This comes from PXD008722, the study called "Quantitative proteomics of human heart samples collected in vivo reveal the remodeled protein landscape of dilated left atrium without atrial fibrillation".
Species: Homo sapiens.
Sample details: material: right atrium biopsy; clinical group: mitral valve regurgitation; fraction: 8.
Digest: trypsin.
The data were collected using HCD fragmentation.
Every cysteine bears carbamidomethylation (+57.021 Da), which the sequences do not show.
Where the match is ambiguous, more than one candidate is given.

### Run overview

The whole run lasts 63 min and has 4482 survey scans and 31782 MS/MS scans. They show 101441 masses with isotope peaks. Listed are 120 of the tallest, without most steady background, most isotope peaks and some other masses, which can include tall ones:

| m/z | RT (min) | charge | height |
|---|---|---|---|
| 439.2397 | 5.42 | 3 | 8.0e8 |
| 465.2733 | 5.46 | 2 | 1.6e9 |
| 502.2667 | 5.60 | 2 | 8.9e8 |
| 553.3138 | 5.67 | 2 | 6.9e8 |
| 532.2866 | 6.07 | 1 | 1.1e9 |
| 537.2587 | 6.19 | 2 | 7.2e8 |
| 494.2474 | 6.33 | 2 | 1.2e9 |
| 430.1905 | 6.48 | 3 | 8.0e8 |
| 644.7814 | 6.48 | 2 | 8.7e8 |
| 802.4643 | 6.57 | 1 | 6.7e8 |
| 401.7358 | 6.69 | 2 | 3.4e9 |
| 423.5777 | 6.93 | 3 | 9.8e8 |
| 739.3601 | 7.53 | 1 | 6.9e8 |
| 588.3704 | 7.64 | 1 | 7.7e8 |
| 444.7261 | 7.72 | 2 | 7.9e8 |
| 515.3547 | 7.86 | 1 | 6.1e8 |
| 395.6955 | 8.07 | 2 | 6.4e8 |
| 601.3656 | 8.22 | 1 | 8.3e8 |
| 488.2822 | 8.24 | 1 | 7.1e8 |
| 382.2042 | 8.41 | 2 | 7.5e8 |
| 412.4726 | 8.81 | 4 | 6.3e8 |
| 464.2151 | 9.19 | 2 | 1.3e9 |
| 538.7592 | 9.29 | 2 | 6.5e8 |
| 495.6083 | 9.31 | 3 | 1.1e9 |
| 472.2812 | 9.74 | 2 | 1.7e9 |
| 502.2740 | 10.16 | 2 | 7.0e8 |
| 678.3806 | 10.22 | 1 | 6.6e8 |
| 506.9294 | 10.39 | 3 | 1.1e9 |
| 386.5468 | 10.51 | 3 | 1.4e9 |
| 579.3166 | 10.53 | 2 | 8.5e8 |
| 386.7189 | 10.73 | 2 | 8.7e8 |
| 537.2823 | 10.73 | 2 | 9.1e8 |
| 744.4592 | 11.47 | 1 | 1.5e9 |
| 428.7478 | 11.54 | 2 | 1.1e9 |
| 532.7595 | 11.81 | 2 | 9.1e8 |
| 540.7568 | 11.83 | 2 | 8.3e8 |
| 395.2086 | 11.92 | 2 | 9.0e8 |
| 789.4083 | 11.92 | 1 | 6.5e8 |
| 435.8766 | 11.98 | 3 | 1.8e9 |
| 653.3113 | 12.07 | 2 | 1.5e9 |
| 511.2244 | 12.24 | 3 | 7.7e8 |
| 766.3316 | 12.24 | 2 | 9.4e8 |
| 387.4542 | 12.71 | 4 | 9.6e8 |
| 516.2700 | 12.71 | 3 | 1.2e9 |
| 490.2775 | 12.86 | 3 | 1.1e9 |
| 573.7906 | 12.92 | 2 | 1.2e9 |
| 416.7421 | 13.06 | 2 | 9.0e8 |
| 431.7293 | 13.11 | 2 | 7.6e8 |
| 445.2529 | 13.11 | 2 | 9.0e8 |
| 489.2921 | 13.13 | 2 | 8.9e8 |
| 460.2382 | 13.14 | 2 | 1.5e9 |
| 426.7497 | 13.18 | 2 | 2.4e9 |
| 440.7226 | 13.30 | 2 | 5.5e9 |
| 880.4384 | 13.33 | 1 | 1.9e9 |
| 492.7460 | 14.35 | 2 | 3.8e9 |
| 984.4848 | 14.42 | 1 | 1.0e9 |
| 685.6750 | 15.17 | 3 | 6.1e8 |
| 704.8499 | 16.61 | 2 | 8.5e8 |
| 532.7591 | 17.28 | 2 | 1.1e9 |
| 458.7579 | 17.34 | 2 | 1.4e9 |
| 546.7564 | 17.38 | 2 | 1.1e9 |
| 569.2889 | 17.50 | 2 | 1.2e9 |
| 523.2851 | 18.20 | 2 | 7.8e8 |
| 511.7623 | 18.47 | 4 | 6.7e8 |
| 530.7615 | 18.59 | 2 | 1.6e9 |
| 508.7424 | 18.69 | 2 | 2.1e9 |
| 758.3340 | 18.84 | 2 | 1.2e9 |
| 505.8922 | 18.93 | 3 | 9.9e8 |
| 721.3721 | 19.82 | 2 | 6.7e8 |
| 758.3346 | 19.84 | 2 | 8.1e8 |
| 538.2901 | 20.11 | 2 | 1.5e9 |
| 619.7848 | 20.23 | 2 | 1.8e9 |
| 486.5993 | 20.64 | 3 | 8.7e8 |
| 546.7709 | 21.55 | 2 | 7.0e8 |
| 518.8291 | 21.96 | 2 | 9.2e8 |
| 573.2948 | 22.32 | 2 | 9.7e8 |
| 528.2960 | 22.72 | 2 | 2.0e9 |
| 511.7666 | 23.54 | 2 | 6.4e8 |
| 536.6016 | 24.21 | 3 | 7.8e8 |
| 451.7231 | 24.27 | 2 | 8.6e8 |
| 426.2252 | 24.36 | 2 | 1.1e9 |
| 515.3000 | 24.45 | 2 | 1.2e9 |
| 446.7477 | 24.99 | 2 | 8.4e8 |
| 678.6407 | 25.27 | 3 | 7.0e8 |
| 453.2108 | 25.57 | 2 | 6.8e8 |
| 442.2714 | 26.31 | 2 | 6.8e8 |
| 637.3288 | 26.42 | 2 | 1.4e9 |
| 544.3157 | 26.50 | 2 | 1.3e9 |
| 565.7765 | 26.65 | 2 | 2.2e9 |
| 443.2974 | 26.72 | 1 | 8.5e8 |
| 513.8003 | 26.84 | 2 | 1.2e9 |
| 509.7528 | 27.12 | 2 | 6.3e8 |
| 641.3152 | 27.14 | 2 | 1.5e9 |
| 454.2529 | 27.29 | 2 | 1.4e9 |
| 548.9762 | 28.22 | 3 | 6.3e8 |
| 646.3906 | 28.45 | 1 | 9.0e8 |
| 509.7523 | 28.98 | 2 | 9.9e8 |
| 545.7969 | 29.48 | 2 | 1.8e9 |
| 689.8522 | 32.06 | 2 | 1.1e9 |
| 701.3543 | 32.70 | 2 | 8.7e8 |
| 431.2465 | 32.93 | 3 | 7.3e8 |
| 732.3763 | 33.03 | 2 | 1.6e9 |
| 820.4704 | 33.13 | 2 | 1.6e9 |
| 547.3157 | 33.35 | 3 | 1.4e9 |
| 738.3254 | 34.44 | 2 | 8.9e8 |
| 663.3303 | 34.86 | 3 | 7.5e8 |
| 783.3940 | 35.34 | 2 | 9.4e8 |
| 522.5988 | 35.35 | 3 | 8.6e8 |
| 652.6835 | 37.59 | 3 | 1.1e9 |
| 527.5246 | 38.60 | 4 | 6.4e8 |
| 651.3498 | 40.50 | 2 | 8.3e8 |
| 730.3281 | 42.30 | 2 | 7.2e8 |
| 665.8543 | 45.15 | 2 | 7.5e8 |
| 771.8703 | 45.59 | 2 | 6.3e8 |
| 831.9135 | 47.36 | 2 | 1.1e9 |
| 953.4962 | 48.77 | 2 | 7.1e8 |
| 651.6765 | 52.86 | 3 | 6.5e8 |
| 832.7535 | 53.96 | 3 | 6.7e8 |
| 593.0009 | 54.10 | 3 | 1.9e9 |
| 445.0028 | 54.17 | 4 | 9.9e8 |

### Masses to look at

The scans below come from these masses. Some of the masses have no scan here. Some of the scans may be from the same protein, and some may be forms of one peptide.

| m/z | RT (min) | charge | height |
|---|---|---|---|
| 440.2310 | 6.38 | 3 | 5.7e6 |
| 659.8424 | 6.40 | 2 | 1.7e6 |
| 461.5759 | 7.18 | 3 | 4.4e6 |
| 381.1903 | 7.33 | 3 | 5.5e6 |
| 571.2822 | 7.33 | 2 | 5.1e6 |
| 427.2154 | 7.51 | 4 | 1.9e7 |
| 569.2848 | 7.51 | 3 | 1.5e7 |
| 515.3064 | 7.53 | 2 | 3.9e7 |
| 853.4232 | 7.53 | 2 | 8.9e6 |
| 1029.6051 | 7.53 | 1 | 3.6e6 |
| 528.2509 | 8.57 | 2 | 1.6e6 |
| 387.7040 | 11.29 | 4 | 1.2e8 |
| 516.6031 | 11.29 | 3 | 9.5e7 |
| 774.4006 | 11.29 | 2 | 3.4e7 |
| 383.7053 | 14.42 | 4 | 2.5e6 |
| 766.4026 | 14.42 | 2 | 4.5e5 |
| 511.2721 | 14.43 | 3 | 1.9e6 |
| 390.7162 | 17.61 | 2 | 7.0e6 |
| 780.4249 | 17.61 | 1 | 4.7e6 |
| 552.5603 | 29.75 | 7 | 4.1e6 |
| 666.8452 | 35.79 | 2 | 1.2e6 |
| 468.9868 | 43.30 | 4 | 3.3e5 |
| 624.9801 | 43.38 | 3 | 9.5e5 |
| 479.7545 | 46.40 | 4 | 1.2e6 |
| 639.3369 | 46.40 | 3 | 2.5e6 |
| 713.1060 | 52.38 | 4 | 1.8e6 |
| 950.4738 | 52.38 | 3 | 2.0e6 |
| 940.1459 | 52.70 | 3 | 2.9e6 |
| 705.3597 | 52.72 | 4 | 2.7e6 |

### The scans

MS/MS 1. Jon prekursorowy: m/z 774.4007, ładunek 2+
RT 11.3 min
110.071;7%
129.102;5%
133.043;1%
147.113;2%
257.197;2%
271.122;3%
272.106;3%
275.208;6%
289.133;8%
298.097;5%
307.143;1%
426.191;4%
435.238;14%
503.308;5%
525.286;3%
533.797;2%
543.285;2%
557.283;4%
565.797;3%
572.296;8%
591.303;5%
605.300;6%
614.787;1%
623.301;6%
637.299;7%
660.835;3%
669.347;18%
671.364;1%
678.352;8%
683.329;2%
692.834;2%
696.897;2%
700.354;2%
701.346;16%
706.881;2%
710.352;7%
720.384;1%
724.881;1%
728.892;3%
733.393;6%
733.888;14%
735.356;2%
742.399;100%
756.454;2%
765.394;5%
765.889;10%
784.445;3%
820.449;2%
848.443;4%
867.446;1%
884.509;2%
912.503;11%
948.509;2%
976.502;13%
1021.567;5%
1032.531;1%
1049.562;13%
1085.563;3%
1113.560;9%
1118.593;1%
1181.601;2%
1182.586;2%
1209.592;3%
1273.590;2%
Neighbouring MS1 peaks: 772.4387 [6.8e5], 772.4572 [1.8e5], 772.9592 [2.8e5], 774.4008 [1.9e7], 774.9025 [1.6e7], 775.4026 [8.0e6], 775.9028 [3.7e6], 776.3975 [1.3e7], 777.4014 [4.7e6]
Shortlist:
* RLGM(ox)FNIQHCKK (very high, 99%)
Source protein: Alpha-1-antitrypsin (SERPINA1, P01009)
Fragment matches: Imm-H = 110.07, y1-18 = 129.10, Imm-C(cam) = 133.04, y1 = 147.11, y2-18 = 257.20, y2 = 275.21, int(HCK) = 426.19, y3 = 435.24, b9^2 = 557.28, y4 = 572.30, b10^2 = 637.30, b6-64 = 671.36, y5-17 = 683.33, b11-17^2 = 692.83, y5 = 700.35, b11^2 = 701.35, b6 = 735.36, p-64^2 = 742.40, p-18^2 = 765.39, p-17^2 = 765.89, b7-64 = 784.45, a7 = 820.45, b7 = 848.44, b8-64 = 912.50, a8 = 948.51, b8 = 976.50, b9-64 = 1049.56, a9 = 1085.56, b9 = 1113.56, b10-64 = 1209.59, b10 = 1273.59

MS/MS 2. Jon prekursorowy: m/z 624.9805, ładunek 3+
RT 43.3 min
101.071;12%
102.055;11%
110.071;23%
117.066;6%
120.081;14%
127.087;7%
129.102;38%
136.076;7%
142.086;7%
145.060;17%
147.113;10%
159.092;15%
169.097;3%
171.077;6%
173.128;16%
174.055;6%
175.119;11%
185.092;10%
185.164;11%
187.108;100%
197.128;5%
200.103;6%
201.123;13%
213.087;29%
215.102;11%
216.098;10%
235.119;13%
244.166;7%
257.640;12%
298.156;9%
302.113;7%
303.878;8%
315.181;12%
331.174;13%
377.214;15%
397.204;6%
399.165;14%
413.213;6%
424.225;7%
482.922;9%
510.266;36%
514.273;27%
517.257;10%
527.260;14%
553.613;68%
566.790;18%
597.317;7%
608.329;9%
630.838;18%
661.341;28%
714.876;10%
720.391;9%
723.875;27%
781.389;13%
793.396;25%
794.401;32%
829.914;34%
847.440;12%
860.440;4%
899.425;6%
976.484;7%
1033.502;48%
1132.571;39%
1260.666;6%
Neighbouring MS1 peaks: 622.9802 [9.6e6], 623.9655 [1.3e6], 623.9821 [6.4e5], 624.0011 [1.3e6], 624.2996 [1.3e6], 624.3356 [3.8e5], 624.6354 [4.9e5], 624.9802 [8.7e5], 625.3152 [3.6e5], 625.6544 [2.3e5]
Shortlist:
* DVPDWKVGESVFHTTR (very high, 99%)
Source protein: NADH dehydrogenase [ubiquinone] 1 alpha subcomplex subunit 13 (NDUFA13, Q9P0J0)
Fragment matches: Imm-E = 102.06, Imm-H = 110.07, Imm-F = 120.08, Imm-W = 159.09, y1 = 175.12, int(PD-28) = 185.09, a2 = 187.11, int(VP) = 197.13, int(PD) = 213.09, b2 = 215.10, y4^2 = 257.64, int(DW) = 302.11, int(WK) = 315.18, y5^2 = 331.17, y3 = 377.21, int(PDW) = 399.17, y7^2 = 424.23, y4 = 514.27, y9^2 = 517.26, int(PDWK) = 527.26, y14^3 = 553.61, y10^2 = 566.79, y11^2 = 630.84, y5 = 661.34, y12-18^2 = 714.88, y12^2 = 723.88, y13^2 = 781.39, y14^2 = 829.91, y7 = 847.44, y8 = 976.48, y9 = 1033.50, y10 = 1132.57, y11 = 1260.67

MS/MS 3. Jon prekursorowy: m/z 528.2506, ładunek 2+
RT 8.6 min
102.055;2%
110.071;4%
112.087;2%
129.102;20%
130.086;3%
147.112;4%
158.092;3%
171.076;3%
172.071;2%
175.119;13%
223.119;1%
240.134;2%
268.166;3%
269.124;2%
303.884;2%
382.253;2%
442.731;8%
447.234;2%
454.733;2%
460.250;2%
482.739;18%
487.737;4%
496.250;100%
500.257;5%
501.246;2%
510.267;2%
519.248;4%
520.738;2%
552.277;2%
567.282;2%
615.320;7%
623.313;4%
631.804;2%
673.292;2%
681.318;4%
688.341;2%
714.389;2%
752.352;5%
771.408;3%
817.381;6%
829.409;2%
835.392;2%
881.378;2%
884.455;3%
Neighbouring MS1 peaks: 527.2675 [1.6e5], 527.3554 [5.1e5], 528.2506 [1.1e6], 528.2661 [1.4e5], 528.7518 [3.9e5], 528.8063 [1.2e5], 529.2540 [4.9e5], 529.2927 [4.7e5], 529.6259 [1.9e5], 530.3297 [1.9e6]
Shortlist:
* M(ox)REYGVER (high, 90%)
Source protein: Evolutionarily conserved signaling intermediate in Toll pathway, mitochondrial (ECSIT, Q9BQ95)
Fragment matches: Imm-E = 102.06, Imm-R-17 = 112.09, y1-17 = 158.09, y1 = 175.12, y7^2 = 454.73, y4 = 460.25, p-64^2 = 496.25, p-18^2 = 519.25, y5 = 623.31, b6-64 = 688.34, b7-64 = 817.38, b7 = 881.38

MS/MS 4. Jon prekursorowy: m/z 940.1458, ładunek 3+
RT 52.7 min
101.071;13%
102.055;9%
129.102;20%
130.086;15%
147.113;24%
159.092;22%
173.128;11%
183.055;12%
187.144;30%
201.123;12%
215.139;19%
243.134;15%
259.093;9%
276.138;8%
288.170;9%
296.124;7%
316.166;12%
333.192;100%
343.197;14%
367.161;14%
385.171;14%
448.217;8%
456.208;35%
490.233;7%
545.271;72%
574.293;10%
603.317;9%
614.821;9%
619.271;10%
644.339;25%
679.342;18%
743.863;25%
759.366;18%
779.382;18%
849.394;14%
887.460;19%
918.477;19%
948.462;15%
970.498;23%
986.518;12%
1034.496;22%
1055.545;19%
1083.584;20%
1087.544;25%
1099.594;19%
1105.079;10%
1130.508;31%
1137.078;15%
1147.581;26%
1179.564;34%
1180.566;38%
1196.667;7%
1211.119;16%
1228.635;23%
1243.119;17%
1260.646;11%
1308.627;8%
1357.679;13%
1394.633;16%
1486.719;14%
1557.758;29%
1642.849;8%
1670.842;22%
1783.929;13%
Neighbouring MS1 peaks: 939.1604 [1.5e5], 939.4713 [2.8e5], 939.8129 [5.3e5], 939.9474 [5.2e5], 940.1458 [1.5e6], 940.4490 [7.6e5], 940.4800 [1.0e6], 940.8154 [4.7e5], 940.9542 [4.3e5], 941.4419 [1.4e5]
Shortlist:
* TLQMLRENLEEEAIIM(ox)KDVPDWK at M+1 (very high, 99%)
Source protein: NADH dehydrogenase [ubiquinone] 1 alpha subcomplex subunit 13 (NDUFA13, Q9P0J0)
Fragment matches: Imm-Q = 101.07, Imm-E = 102.06, y1-18 = 129.10, y1-17 = 130.09, y1 = 147.11, Imm-W = 159.09, a2 = 187.14, b2 = 215.14, int(LE) = 243.13, int(EE) = 259.09, int(M(ox)K) = 276.14, y2-17 = 316.17, y2 = 333.19, b3 = 343.20, y3 = 448.22, int(M(ox)KDV) = 490.23, y4 = 545.27, y9^2 = 574.29, b10^2 = 614.82, y5 = 644.34, b11^2 = 679.34, b12^2 = 743.86, y6 = 759.37, b13^2 = 779.38, y7 = 887.46, p-64^3 = 918.48, y8-64 = 970.50, y8 = 1034.50, y9-64 = 1083.58, b18^2 = 1087.54, b9 = 1099.59, b19^2 = 1137.08, y9 = 1147.58, y10-64 = 1196.67, b10 = 1228.64, b21^2 = 1243.12, b11 = 1357.68, b12 = 1486.72, b13 = 1557.76, a14 = 1642.85, b14 = 1670.84, b15 = 1783.93

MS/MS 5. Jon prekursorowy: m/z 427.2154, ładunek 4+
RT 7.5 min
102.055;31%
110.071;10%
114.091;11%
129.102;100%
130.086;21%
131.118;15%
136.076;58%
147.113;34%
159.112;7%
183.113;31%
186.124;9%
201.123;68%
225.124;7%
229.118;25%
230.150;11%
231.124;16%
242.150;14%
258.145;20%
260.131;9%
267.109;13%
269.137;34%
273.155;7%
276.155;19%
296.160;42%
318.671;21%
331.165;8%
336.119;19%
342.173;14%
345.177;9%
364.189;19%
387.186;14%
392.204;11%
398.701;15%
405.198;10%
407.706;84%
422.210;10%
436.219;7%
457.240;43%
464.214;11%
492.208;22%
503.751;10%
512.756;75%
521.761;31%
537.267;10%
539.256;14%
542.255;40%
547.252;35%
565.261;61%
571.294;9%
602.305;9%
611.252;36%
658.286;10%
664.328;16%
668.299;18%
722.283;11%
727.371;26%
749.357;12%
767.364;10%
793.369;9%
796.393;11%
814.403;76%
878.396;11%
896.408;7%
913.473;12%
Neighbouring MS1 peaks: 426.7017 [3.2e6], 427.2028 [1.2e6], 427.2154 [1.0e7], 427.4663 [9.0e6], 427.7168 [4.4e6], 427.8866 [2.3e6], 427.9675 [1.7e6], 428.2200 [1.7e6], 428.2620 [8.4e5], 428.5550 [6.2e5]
Shortlist:
* TKDGYVEVSGKHEEK (very high, 99%)
Source protein: Heat shock protein beta-8 (HSPB8, Q9UJY1)
Fragment matches: Imm-E = 102.06, Imm-H = 110.07, y1-18 = 129.10, y1-17 = 130.09, Imm-Y = 136.08, y1 = 147.11, int(GK) = 186.12, int(VE-28) = 201.12, int(VE) = 229.12, b2 = 230.15, y2-18 = 258.15, int(HE) = 267.11, int(SGK) = 273.16, y2 = 276.16, int(DGY) = 336.12, b3 = 345.18, y6^2 = 364.19, y3-18 = 387.19, y7-18^2 = 398.70, y3 = 405.20, y7^2 = 407.71, y8^2 = 457.24, int(KDGY) = 464.21, y9-18^2 = 512.76, y9^2 = 521.76, a5 = 537.27, y4 = 542.26, b5-18 = 547.25, b5 = 565.26, y10^2 = 571.29, b6 = 664.33, y6 = 727.37, b7 = 793.37, y7-18 = 796.39, y7 = 814.40, y8 = 913.47

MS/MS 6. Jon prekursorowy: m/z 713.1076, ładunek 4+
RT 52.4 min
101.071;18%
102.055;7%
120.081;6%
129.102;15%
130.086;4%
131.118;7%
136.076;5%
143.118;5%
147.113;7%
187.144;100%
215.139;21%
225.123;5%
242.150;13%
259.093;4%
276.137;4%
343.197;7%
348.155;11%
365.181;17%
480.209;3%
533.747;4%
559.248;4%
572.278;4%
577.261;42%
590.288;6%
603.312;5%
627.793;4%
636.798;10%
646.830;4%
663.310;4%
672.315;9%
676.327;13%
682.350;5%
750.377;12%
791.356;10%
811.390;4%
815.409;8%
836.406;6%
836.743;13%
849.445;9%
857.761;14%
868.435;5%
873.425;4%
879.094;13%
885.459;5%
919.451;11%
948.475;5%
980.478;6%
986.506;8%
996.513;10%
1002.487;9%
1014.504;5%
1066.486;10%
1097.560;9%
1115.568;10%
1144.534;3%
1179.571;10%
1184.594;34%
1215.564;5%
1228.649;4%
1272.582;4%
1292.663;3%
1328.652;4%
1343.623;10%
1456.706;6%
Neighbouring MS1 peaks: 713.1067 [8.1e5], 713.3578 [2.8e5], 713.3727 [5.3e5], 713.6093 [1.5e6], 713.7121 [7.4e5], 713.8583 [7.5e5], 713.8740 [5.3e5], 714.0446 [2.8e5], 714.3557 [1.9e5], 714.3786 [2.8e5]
Shortlist:
* TLQMLRENLEEEAIIM(ox)KDVPDW(diox)K (high, 90%)
Source protein: NADH dehydrogenase [ubiquinone] 1 alpha subcomplex subunit 13 (NDUFA13, Q9P0J0)
Fragment matches: Imm-Q = 101.07, Imm-E = 102.06, y1-18 = 129.10, y1-17 = 130.09, y1 = 147.11, a2 = 187.14, b2 = 215.14, int(LQ) = 242.15, int(EE) = 259.09, int(M(ox)K) = 276.14, b3 = 343.20, y2-17 = 348.16, y2 = 365.18, y3 = 480.21, y8^2 = 533.75, y4-18 = 559.25, y4 = 577.26, y9^2 = 590.29, y10^2 = 646.83, y5 = 676.33, y11^2 = 682.35, y6 = 791.36, y13^2 = 811.39, y20^3 = 836.41, y20^3 iso1 = 836.74, y21^3 = 879.09, y7 = 919.45, y16-18^2 = 980.48, b8 = 986.51, y8-64 = 1002.49, y8 = 1066.49, y9-64 = 1115.57, y9 = 1179.57, y10-64 = 1228.65, y10 = 1292.66

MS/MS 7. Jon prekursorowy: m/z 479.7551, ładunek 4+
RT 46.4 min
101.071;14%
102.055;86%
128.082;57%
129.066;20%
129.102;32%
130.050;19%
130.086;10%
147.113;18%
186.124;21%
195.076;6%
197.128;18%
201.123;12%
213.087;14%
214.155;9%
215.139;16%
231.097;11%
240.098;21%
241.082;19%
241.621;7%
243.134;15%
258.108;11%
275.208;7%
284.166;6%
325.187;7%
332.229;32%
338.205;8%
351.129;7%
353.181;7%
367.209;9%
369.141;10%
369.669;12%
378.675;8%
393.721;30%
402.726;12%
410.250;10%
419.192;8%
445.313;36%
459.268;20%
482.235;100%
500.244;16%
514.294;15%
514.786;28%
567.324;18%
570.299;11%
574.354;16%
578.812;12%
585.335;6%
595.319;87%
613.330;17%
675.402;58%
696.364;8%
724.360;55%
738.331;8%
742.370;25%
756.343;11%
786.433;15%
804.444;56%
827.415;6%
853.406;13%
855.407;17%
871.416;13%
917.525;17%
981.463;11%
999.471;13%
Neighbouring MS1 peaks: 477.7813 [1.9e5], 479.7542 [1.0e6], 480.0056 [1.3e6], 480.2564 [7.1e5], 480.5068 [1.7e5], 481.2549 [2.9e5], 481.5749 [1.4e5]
Shortlist:
* EVRDLEEQIETELGKK (very high, 99%)
Source protein: Coiled-coil domain-containing protein 22 (CCDC22, O60826)
Fragment matches: Imm-Q = 101.07, a1 = 102.06, y1-18 = 129.10, y1-17 = 130.09, y1 = 147.11, int(GK) = 186.12, a2 = 201.12, int(ET-18) = 213.09, int(LE-28) = 215.14, int(ET) = 231.10, int(EQ-18) = 240.10, b4-18^2 = 241.62, int(LE) = 243.13, int(EQ) = 258.11, y2 = 275.21, y3 = 332.23, y6^2 = 338.21, b3-18 = 367.21, y7-18^2 = 393.72, y7^2 = 402.73, y4 = 445.31, y8^2 = 459.27, b4-18 = 482.24, b4 = 500.24, y9-18^2 = 514.29, y9-17^2 = 514.79, y5 = 574.35, y10-18^2 = 578.81, a5 = 585.34, b5-18 = 595.32, b5 = 613.33, y6 = 675.40, b6-18 = 724.36, b6 = 742.37, y7-18 = 786.43, y7 = 804.44, b7-18 = 853.41, b7 = 871.42, y8 = 917.53, b8-18 = 981.46, b8 = 999.47

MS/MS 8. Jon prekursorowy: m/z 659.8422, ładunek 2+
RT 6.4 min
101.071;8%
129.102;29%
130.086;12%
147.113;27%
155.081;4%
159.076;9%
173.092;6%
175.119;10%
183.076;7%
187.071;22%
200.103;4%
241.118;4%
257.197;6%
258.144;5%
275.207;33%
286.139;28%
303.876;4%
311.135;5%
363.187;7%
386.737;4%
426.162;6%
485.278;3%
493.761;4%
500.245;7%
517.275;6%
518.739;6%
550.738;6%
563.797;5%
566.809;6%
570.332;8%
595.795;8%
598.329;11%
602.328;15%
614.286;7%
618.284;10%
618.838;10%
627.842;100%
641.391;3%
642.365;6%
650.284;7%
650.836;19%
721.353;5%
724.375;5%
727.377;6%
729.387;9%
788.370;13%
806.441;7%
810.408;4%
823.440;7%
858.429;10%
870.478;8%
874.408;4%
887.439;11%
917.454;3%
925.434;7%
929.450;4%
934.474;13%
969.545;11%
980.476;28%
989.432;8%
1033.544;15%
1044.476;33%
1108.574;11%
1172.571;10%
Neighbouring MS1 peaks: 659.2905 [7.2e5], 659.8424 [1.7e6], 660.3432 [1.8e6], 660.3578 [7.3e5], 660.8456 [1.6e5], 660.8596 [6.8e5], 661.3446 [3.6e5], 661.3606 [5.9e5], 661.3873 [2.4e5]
Shortlist:
* DAVVGRPSM(ox)DKK (very high, 99%)
Source protein: Atlastin-3 (ATL3, Q6DD88)
Fragment matches: y1-18 = 129.10, y1-17 = 130.09, y1 = 147.11, a2 = 159.08, b2 = 187.07, y2-18 = 257.20, a3 = 258.14, y2 = 275.21, b3 = 286.14, y9-64^2 = 485.28, y9^2 = 517.28, y10^2 = 566.81, a6 = 570.33, b6 = 598.33, y11^2 = 602.33, p-64^2 = 627.84, p-18^2 = 650.84, y6 = 721.35, y8-64 = 870.48, y8-17 = 917.45, b9 = 929.45, y8 = 934.47, y9-64 = 969.55, b10-64 = 980.48, y9 = 1033.54, b10 = 1044.48, b11-64 = 1108.57, b11 = 1172.57

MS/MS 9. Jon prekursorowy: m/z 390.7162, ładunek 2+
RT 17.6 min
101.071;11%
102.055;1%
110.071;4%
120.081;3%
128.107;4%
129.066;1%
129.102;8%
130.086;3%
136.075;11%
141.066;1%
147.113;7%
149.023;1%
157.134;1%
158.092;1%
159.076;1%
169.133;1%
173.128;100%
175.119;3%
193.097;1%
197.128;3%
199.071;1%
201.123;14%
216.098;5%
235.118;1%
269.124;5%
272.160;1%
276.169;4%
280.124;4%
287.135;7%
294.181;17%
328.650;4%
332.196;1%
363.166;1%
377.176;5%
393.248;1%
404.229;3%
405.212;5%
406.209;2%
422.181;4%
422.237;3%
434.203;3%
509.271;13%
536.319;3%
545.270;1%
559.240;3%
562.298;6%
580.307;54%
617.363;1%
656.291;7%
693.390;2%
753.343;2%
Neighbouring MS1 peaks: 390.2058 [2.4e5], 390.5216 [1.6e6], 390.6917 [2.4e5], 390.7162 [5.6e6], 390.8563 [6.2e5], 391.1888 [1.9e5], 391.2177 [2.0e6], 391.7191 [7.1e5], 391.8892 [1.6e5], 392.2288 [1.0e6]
Shortlist:
* SLASQFK (very high, 99%)
Source protein: Developmentally-regulated GTP-binding protein 2 (DRG2, P55039)
Fragment matches: Imm-Q = 101.07, Imm-F = 120.08, y1-18 = 129.10, y1-17 = 130.09, int(AS-18) = 141.07, y1 = 147.11, int(AS) = 159.08, a2 = 173.13, b2 = 201.12, int(SQ) = 216.10, int(ASQ-18) = 269.12, b3 = 272.16, y2-18 = 276.17, int(ASQ) = 287.14, y2 = 294.18, int(SQF) = 363.17, y3-18 = 404.23, y3-17 = 405.21, y3 = 422.24, int(ASQF) = 434.20, y4 = 509.27, y5-18 = 562.30, y5 = 580.31, y6 = 693.39

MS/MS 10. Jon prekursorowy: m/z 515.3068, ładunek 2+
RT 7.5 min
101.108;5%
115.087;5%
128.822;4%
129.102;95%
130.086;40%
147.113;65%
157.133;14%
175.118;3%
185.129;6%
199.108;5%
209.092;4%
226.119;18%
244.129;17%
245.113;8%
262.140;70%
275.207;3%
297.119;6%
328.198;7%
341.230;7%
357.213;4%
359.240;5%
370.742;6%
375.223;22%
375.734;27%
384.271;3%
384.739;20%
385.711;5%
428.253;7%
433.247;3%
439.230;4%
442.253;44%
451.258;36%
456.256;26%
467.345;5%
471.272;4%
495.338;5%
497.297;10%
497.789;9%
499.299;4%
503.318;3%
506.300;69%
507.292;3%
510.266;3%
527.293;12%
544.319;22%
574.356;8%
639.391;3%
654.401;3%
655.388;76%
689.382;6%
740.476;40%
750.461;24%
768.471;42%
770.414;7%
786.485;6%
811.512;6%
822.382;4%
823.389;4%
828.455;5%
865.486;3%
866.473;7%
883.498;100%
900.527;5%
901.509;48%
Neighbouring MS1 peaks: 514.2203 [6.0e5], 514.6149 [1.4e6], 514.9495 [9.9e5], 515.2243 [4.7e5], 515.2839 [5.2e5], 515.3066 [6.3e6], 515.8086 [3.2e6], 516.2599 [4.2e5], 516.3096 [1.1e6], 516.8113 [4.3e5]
Shortlist:
* ALRDAKLDK (very high, 99%)
Source protein: Heat shock 70 kDa protein 1A (HSPA1A, P0DMV8) (or a close relative)
Fragment matches: Imm-K = 101.11, y1-18 = 129.10, y1-17 = 130.09, y1 = 147.11, a2 = 157.13, b2 = 185.13, y2-18 = 244.13, y2-17 = 245.11, y2 = 262.14, b6^2 = 328.20, b3 = 341.23, y3-18 = 357.21, y3 = 375.22, b7-18^2 = 375.73, b7^2 = 384.74, int(DAKL) = 428.25, b8-18^2 = 433.25, b4-17 = 439.23, b8^2 = 442.25, b4 = 456.26, y8-17^2 = 471.27, a5 = 499.30, y4 = 503.32, p-18^2 = 506.30, b5-17 = 510.27, b5 = 527.29, y5 = 574.36, b6 = 655.39, y6 = 689.38, a7 = 740.48, b7-18 = 750.46, b7 = 768.47, y7-17 = 828.46, b8-18 = 865.49, b8-17 = 866.47, b8 = 883.50

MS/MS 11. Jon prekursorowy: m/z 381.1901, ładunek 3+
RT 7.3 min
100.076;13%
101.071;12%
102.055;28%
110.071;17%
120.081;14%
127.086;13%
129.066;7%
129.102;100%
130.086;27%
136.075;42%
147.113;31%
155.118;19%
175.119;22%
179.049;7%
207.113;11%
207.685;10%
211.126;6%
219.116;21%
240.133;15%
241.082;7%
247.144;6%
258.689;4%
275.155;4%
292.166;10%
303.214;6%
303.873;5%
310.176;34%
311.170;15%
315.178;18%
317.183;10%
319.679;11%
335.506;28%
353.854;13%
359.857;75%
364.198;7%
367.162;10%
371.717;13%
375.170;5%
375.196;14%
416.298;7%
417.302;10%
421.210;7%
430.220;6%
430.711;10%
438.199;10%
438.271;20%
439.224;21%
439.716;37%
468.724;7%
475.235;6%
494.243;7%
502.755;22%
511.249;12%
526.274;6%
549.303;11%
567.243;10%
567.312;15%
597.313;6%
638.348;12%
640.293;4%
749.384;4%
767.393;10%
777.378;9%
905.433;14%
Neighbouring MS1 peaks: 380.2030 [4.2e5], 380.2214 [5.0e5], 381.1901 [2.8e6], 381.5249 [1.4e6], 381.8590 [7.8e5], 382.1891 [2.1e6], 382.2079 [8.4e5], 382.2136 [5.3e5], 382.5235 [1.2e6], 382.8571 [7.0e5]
Shortlist:
* M(ox)VQEAEKYK (very high, 99%)
Source protein: Heat shock 70 kDa protein 1A (HSPA1A, P0DMV8) (or a close relative)
Fragment matches: Imm-Q = 101.07, Imm-E = 102.06, y1-18 = 129.10, y1-17 = 130.09, Imm-Y = 136.08, y1 = 147.11, y3-17^2 = 211.13, a2 = 219.12, y4-18^2 = 275.16, y2-18 = 292.17, y2 = 310.18, b3-64 = 311.17, y5^2 = 319.68, p-64^3 = 359.86, b3 = 375.17, y6-18^2 = 375.20, int(EKY) = 421.21, y3 = 438.27, y7-18^2 = 439.22, y7-17^2 = 439.72, b5-64 = 511.25, y4-18 = 549.30, y4 = 567.31, y5 = 638.35, b6-64 = 640.29, y6-18 = 749.38, y6 = 767.39

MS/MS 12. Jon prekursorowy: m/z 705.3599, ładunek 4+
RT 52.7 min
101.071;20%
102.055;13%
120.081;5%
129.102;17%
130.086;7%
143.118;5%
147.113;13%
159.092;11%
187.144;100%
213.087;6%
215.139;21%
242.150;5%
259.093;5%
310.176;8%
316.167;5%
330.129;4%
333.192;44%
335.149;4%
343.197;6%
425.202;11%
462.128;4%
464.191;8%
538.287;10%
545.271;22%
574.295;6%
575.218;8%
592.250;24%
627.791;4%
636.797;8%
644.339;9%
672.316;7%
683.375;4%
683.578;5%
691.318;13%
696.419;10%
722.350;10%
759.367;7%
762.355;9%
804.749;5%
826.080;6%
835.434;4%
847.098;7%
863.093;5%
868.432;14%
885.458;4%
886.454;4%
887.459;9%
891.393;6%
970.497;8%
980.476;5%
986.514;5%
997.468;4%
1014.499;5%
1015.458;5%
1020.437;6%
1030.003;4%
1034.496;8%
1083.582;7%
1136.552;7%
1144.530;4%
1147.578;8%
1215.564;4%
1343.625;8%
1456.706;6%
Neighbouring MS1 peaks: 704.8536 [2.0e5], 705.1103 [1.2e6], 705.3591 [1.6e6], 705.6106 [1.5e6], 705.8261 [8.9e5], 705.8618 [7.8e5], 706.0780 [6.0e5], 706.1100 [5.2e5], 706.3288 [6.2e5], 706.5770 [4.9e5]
Shortlist:
* TLQMLRENLEEEAIIM(ox)KDVPDWK at M+1 (very high, 99%)
Source protein: NADH dehydrogenase [ubiquinone] 1 alpha subcomplex subunit 13 (NDUFA13, Q9P0J0)
Fragment matches: Imm-Q = 101.07, Imm-E = 102.06, y1-18 = 129.10, y1-17 = 130.09, y1 = 147.11, Imm-W = 159.09, a2 = 187.14, int(PD) = 213.09, b2 = 215.14, int(LQ) = 242.15, int(EE) = 259.09, y2-17 = 316.17, int(EEA) = 330.13, y2 = 333.19, b3 = 343.20, y4 = 545.27, y9^2 = 574.30, y5 = 644.34, y6 = 759.37, y21^3 = 868.43, y7 = 887.46, y8-64 = 970.50, b8 = 986.51, y8 = 1034.50, y9-64 = 1083.58, y9 = 1147.58

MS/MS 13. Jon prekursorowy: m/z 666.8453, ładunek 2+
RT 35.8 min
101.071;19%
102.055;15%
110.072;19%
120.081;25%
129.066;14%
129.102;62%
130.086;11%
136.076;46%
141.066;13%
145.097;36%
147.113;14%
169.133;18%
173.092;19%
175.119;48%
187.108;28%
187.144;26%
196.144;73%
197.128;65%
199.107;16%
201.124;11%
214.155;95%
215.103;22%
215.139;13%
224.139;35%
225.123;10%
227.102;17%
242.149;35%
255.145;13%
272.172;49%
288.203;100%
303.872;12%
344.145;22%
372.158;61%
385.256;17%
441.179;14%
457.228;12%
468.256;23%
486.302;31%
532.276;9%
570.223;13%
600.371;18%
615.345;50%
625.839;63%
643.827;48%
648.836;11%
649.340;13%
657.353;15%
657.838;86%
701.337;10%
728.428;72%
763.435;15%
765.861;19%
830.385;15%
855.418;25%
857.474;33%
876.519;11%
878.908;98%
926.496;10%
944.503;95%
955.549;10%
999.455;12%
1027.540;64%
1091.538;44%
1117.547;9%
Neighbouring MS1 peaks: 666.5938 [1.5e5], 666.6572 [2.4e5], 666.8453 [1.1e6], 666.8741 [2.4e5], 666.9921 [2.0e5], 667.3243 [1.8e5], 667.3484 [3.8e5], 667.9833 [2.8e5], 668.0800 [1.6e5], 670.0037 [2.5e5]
Shortlist:
* QLM(ox)SELETLPR (very high, 99%)
Source protein: Coiled-coil domain-containing protein 22 (CCDC22, O60826)
Fragment matches: a1 = 101.07, Imm-E = 102.06, y1 = 175.12, a2 = 214.16, b2-18 = 224.14, b2-17 = 225.12, b2 = 242.15, y2-17 = 255.15, y2 = 272.17, b3-17 = 372.16, y3 = 385.26, y4 = 486.30, y5 = 615.35, p-18^2 = 657.84, y6 = 728.43, y7 = 857.47, y8-18 = 926.50, y8 = 944.50, y9-64 = 1027.54, y9 = 1091.54

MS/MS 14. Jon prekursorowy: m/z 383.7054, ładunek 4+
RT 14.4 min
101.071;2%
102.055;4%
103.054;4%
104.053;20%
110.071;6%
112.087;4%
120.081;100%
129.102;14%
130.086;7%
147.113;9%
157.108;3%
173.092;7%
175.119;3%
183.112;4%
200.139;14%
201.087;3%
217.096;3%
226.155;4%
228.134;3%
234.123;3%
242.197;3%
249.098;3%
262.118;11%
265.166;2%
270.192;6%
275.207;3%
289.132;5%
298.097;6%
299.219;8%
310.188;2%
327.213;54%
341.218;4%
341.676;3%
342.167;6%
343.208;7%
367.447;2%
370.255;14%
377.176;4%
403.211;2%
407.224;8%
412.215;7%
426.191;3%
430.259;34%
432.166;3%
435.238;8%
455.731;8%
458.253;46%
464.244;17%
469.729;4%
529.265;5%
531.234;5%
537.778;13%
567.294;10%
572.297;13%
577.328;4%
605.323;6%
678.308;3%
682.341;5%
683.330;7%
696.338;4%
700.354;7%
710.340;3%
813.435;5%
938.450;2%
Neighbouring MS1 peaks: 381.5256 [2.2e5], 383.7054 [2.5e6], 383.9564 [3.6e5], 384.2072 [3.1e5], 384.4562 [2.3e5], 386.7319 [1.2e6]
Compared with scan 1, the neutral mass is about 15.99 Da lighter. Shared peaks include that scan's y1, y2, y3, y4 and y5.
Shortlist:
* RLGMFNIQHCKK (very high, 99%)
Source protein: Alpha-1-antitrypsin (SERPINA1, P01009)
Fragment matches: Imm-Q = 101.07, Imm-M = 104.05, Imm-H = 110.07, Imm-R-17 = 112.09, Imm-F = 120.08, y1-18 = 129.10, y1-17 = 130.09, y1 = 147.11, int(NI-28) = 200.14, int(NI) = 228.13, y5^3 = 234.12, a2 = 242.20, int(FN) = 262.12, b2 = 270.19, y2 = 275.21, int(CK) = 289.13, int(HC) = 298.10, a3 = 299.22, b3-17 = 310.19, b3 = 327.21, y5-17^2 = 342.17, y6^2 = 407.22, int(HCK) = 426.19, a4 = 430.26, y3 = 435.24, y7-17^2 = 455.73, b4 = 458.25, y7^2 = 464.24, y8-17^2 = 529.27, y8^2 = 537.78, y4 = 572.30, a5 = 577.33, b5 = 605.32, y5-17 = 683.33, y5 = 700.35, y6 = 813.44

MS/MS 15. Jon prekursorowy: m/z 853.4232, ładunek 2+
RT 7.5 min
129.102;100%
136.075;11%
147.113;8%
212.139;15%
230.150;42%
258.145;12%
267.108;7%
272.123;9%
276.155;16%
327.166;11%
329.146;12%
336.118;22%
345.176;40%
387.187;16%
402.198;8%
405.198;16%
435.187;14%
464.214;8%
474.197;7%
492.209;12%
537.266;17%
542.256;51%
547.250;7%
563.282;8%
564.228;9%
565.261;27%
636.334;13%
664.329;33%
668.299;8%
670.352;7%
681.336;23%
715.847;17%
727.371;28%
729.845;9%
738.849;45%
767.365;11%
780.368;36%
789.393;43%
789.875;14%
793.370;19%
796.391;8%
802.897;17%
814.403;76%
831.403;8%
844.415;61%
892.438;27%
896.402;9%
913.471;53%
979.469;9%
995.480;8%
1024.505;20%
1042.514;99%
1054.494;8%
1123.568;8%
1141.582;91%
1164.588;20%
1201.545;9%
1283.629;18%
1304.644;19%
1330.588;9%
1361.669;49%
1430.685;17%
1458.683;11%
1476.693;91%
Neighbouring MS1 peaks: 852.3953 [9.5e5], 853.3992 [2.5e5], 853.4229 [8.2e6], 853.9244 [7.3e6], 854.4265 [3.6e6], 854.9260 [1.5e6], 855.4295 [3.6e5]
Same neutral mass as scan 5, at another charge and at about the same time. Shared peaks include scan 5's b7, y1, y2, y3, y4, y6, y7 and y8.
Shortlist:
* TKDGYVEVSGKHEEK (very high, 99%)
Source protein: Heat shock protein beta-8 (HSPB8, Q9UJY1)
Fragment matches: y1-18 = 129.10, Imm-Y = 136.08, y1 = 147.11, b2-18 = 212.14, b2 = 230.15, y2-18 = 258.15, int(HE) = 267.11, y2 = 276.16, b3-18 = 327.17, int(DGY) = 336.12, b3 = 345.18, y3-18 = 387.19, b4 = 402.20, y3 = 405.20, int(DGYV) = 435.19, int(KDGY) = 464.21, a5 = 537.27, y4 = 542.26, b5-18 = 547.25, b5 = 565.26, a6 = 636.33, b6 = 664.33, y5 = 670.35, y12^2 = 681.34, b13^2 = 715.85, y6 = 727.37, y13-18^2 = 729.85, y13^2 = 738.85, b14^2 = 780.37, b7 = 793.37, y7-18 = 796.39, y14^2 = 802.90, y7 = 814.40, p-18^2 = 844.42, b8 = 892.44, y8 = 913.47, b9 = 979.47, y9-18 = 1024.51, y9 = 1042.51, y10-18 = 1123.57, y10 = 1141.58, b11 = 1164.59, b12-18 = 1283.63, y11 = 1304.64, y12 = 1361.67, b13 = 1430.69, y13-18 = 1458.68, y13 = 1476.69

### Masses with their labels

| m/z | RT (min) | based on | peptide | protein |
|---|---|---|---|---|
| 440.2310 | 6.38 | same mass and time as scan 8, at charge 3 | DAVVGRPSM(ox)DKK | ATL3 |
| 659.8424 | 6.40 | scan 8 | DAVVGRPSM(ox)DKK | ATL3 |
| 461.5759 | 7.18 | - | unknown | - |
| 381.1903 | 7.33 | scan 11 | M(ox)VQEAEKYK | HSPA1A (or a close relative) |
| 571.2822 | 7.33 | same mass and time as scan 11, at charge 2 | M(ox)VQEAEKYK | HSPA1A (or a close relative) |
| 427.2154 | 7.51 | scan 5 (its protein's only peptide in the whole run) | TKDGYVEVSGKHEEK | HSPB8 (rests on one peptide) |
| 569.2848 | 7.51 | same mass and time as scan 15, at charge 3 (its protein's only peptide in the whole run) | TKDGYVEVSGKHEEK | HSPB8 (rests on one peptide) |
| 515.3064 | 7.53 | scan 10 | ALRDAKLDK | HSPA1A (or a close relative) |
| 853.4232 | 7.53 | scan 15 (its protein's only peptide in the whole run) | TKDGYVEVSGKHEEK | HSPB8 (rests on one peptide) |
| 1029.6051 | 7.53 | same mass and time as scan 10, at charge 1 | ALRDAKLDK | HSPA1A (or a close relative) |
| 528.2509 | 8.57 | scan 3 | M(ox)REYGVER | ECSIT |
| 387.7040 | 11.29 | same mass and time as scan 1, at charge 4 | RLGM(ox)FNIQHCKK | SERPINA1 |
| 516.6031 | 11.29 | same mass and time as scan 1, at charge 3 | RLGM(ox)FNIQHCKK | SERPINA1 |
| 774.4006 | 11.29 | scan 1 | RLGM(ox)FNIQHCKK | SERPINA1 |
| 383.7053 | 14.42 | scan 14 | RLGMFNIQHCKK | SERPINA1 |
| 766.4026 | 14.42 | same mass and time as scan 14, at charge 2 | RLGMFNIQHCKK | SERPINA1 |
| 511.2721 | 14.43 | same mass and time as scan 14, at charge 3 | RLGMFNIQHCKK | SERPINA1 |
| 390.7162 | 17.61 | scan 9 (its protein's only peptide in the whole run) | SLASQFK | DRG2 (rests on one peptide) |
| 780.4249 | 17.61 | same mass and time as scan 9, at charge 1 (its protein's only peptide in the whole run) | SLASQFK | DRG2 (rests on one peptide) |
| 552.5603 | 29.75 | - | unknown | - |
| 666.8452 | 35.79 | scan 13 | QLM(ox)SELETLPR | CCDC22 |
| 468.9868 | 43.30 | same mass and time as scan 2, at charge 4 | DVPDWKVGESVFHTTR | NDUFA13 |
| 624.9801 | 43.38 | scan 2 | DVPDWKVGESVFHTTR | NDUFA13 |
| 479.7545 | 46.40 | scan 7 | EVRDLEEQIETELGKK | CCDC22 |
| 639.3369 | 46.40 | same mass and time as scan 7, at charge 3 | EVRDLEEQIETELGKK | CCDC22 |
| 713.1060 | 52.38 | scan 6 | TLQMLRENLEEEAIIM(ox)KDVPDW(diox)K | NDUFA13 |
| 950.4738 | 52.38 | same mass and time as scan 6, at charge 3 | TLQMLRENLEEEAIIM(ox)KDVPDW(diox)K | NDUFA13 |
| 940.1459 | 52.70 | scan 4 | TLQMLRENLEEEAIIM(ox)KDVPDWK at M+1 | NDUFA13 |
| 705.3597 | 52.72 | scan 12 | TLQMLRENLEEEAIIM(ox)KDVPDWK at M+1 | NDUFA13 |

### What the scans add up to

- Scans 2, 4, 6 and 12: 2 peptides of NADH dehydrogenase [ubiquinone] 1 alpha subcomplex subunit 13 (NDUFA13, Q9P0J0). These scans cover residues 83-115 of its 144 residues.
- Scans 7 and 13: 2 peptides of Coiled-coil domain-containing protein 22 (CCDC22, O60826). These scans cover residues 476-486 and 583-598 of its 627 residues.
- Scans 10 and 11: 2 peptides of Heat shock 70 kDa protein 1A (HSPA1A, P0DMV8). These scans cover residues 320-328 and 518-526 of its 641 residues. Each could also come from a close relative.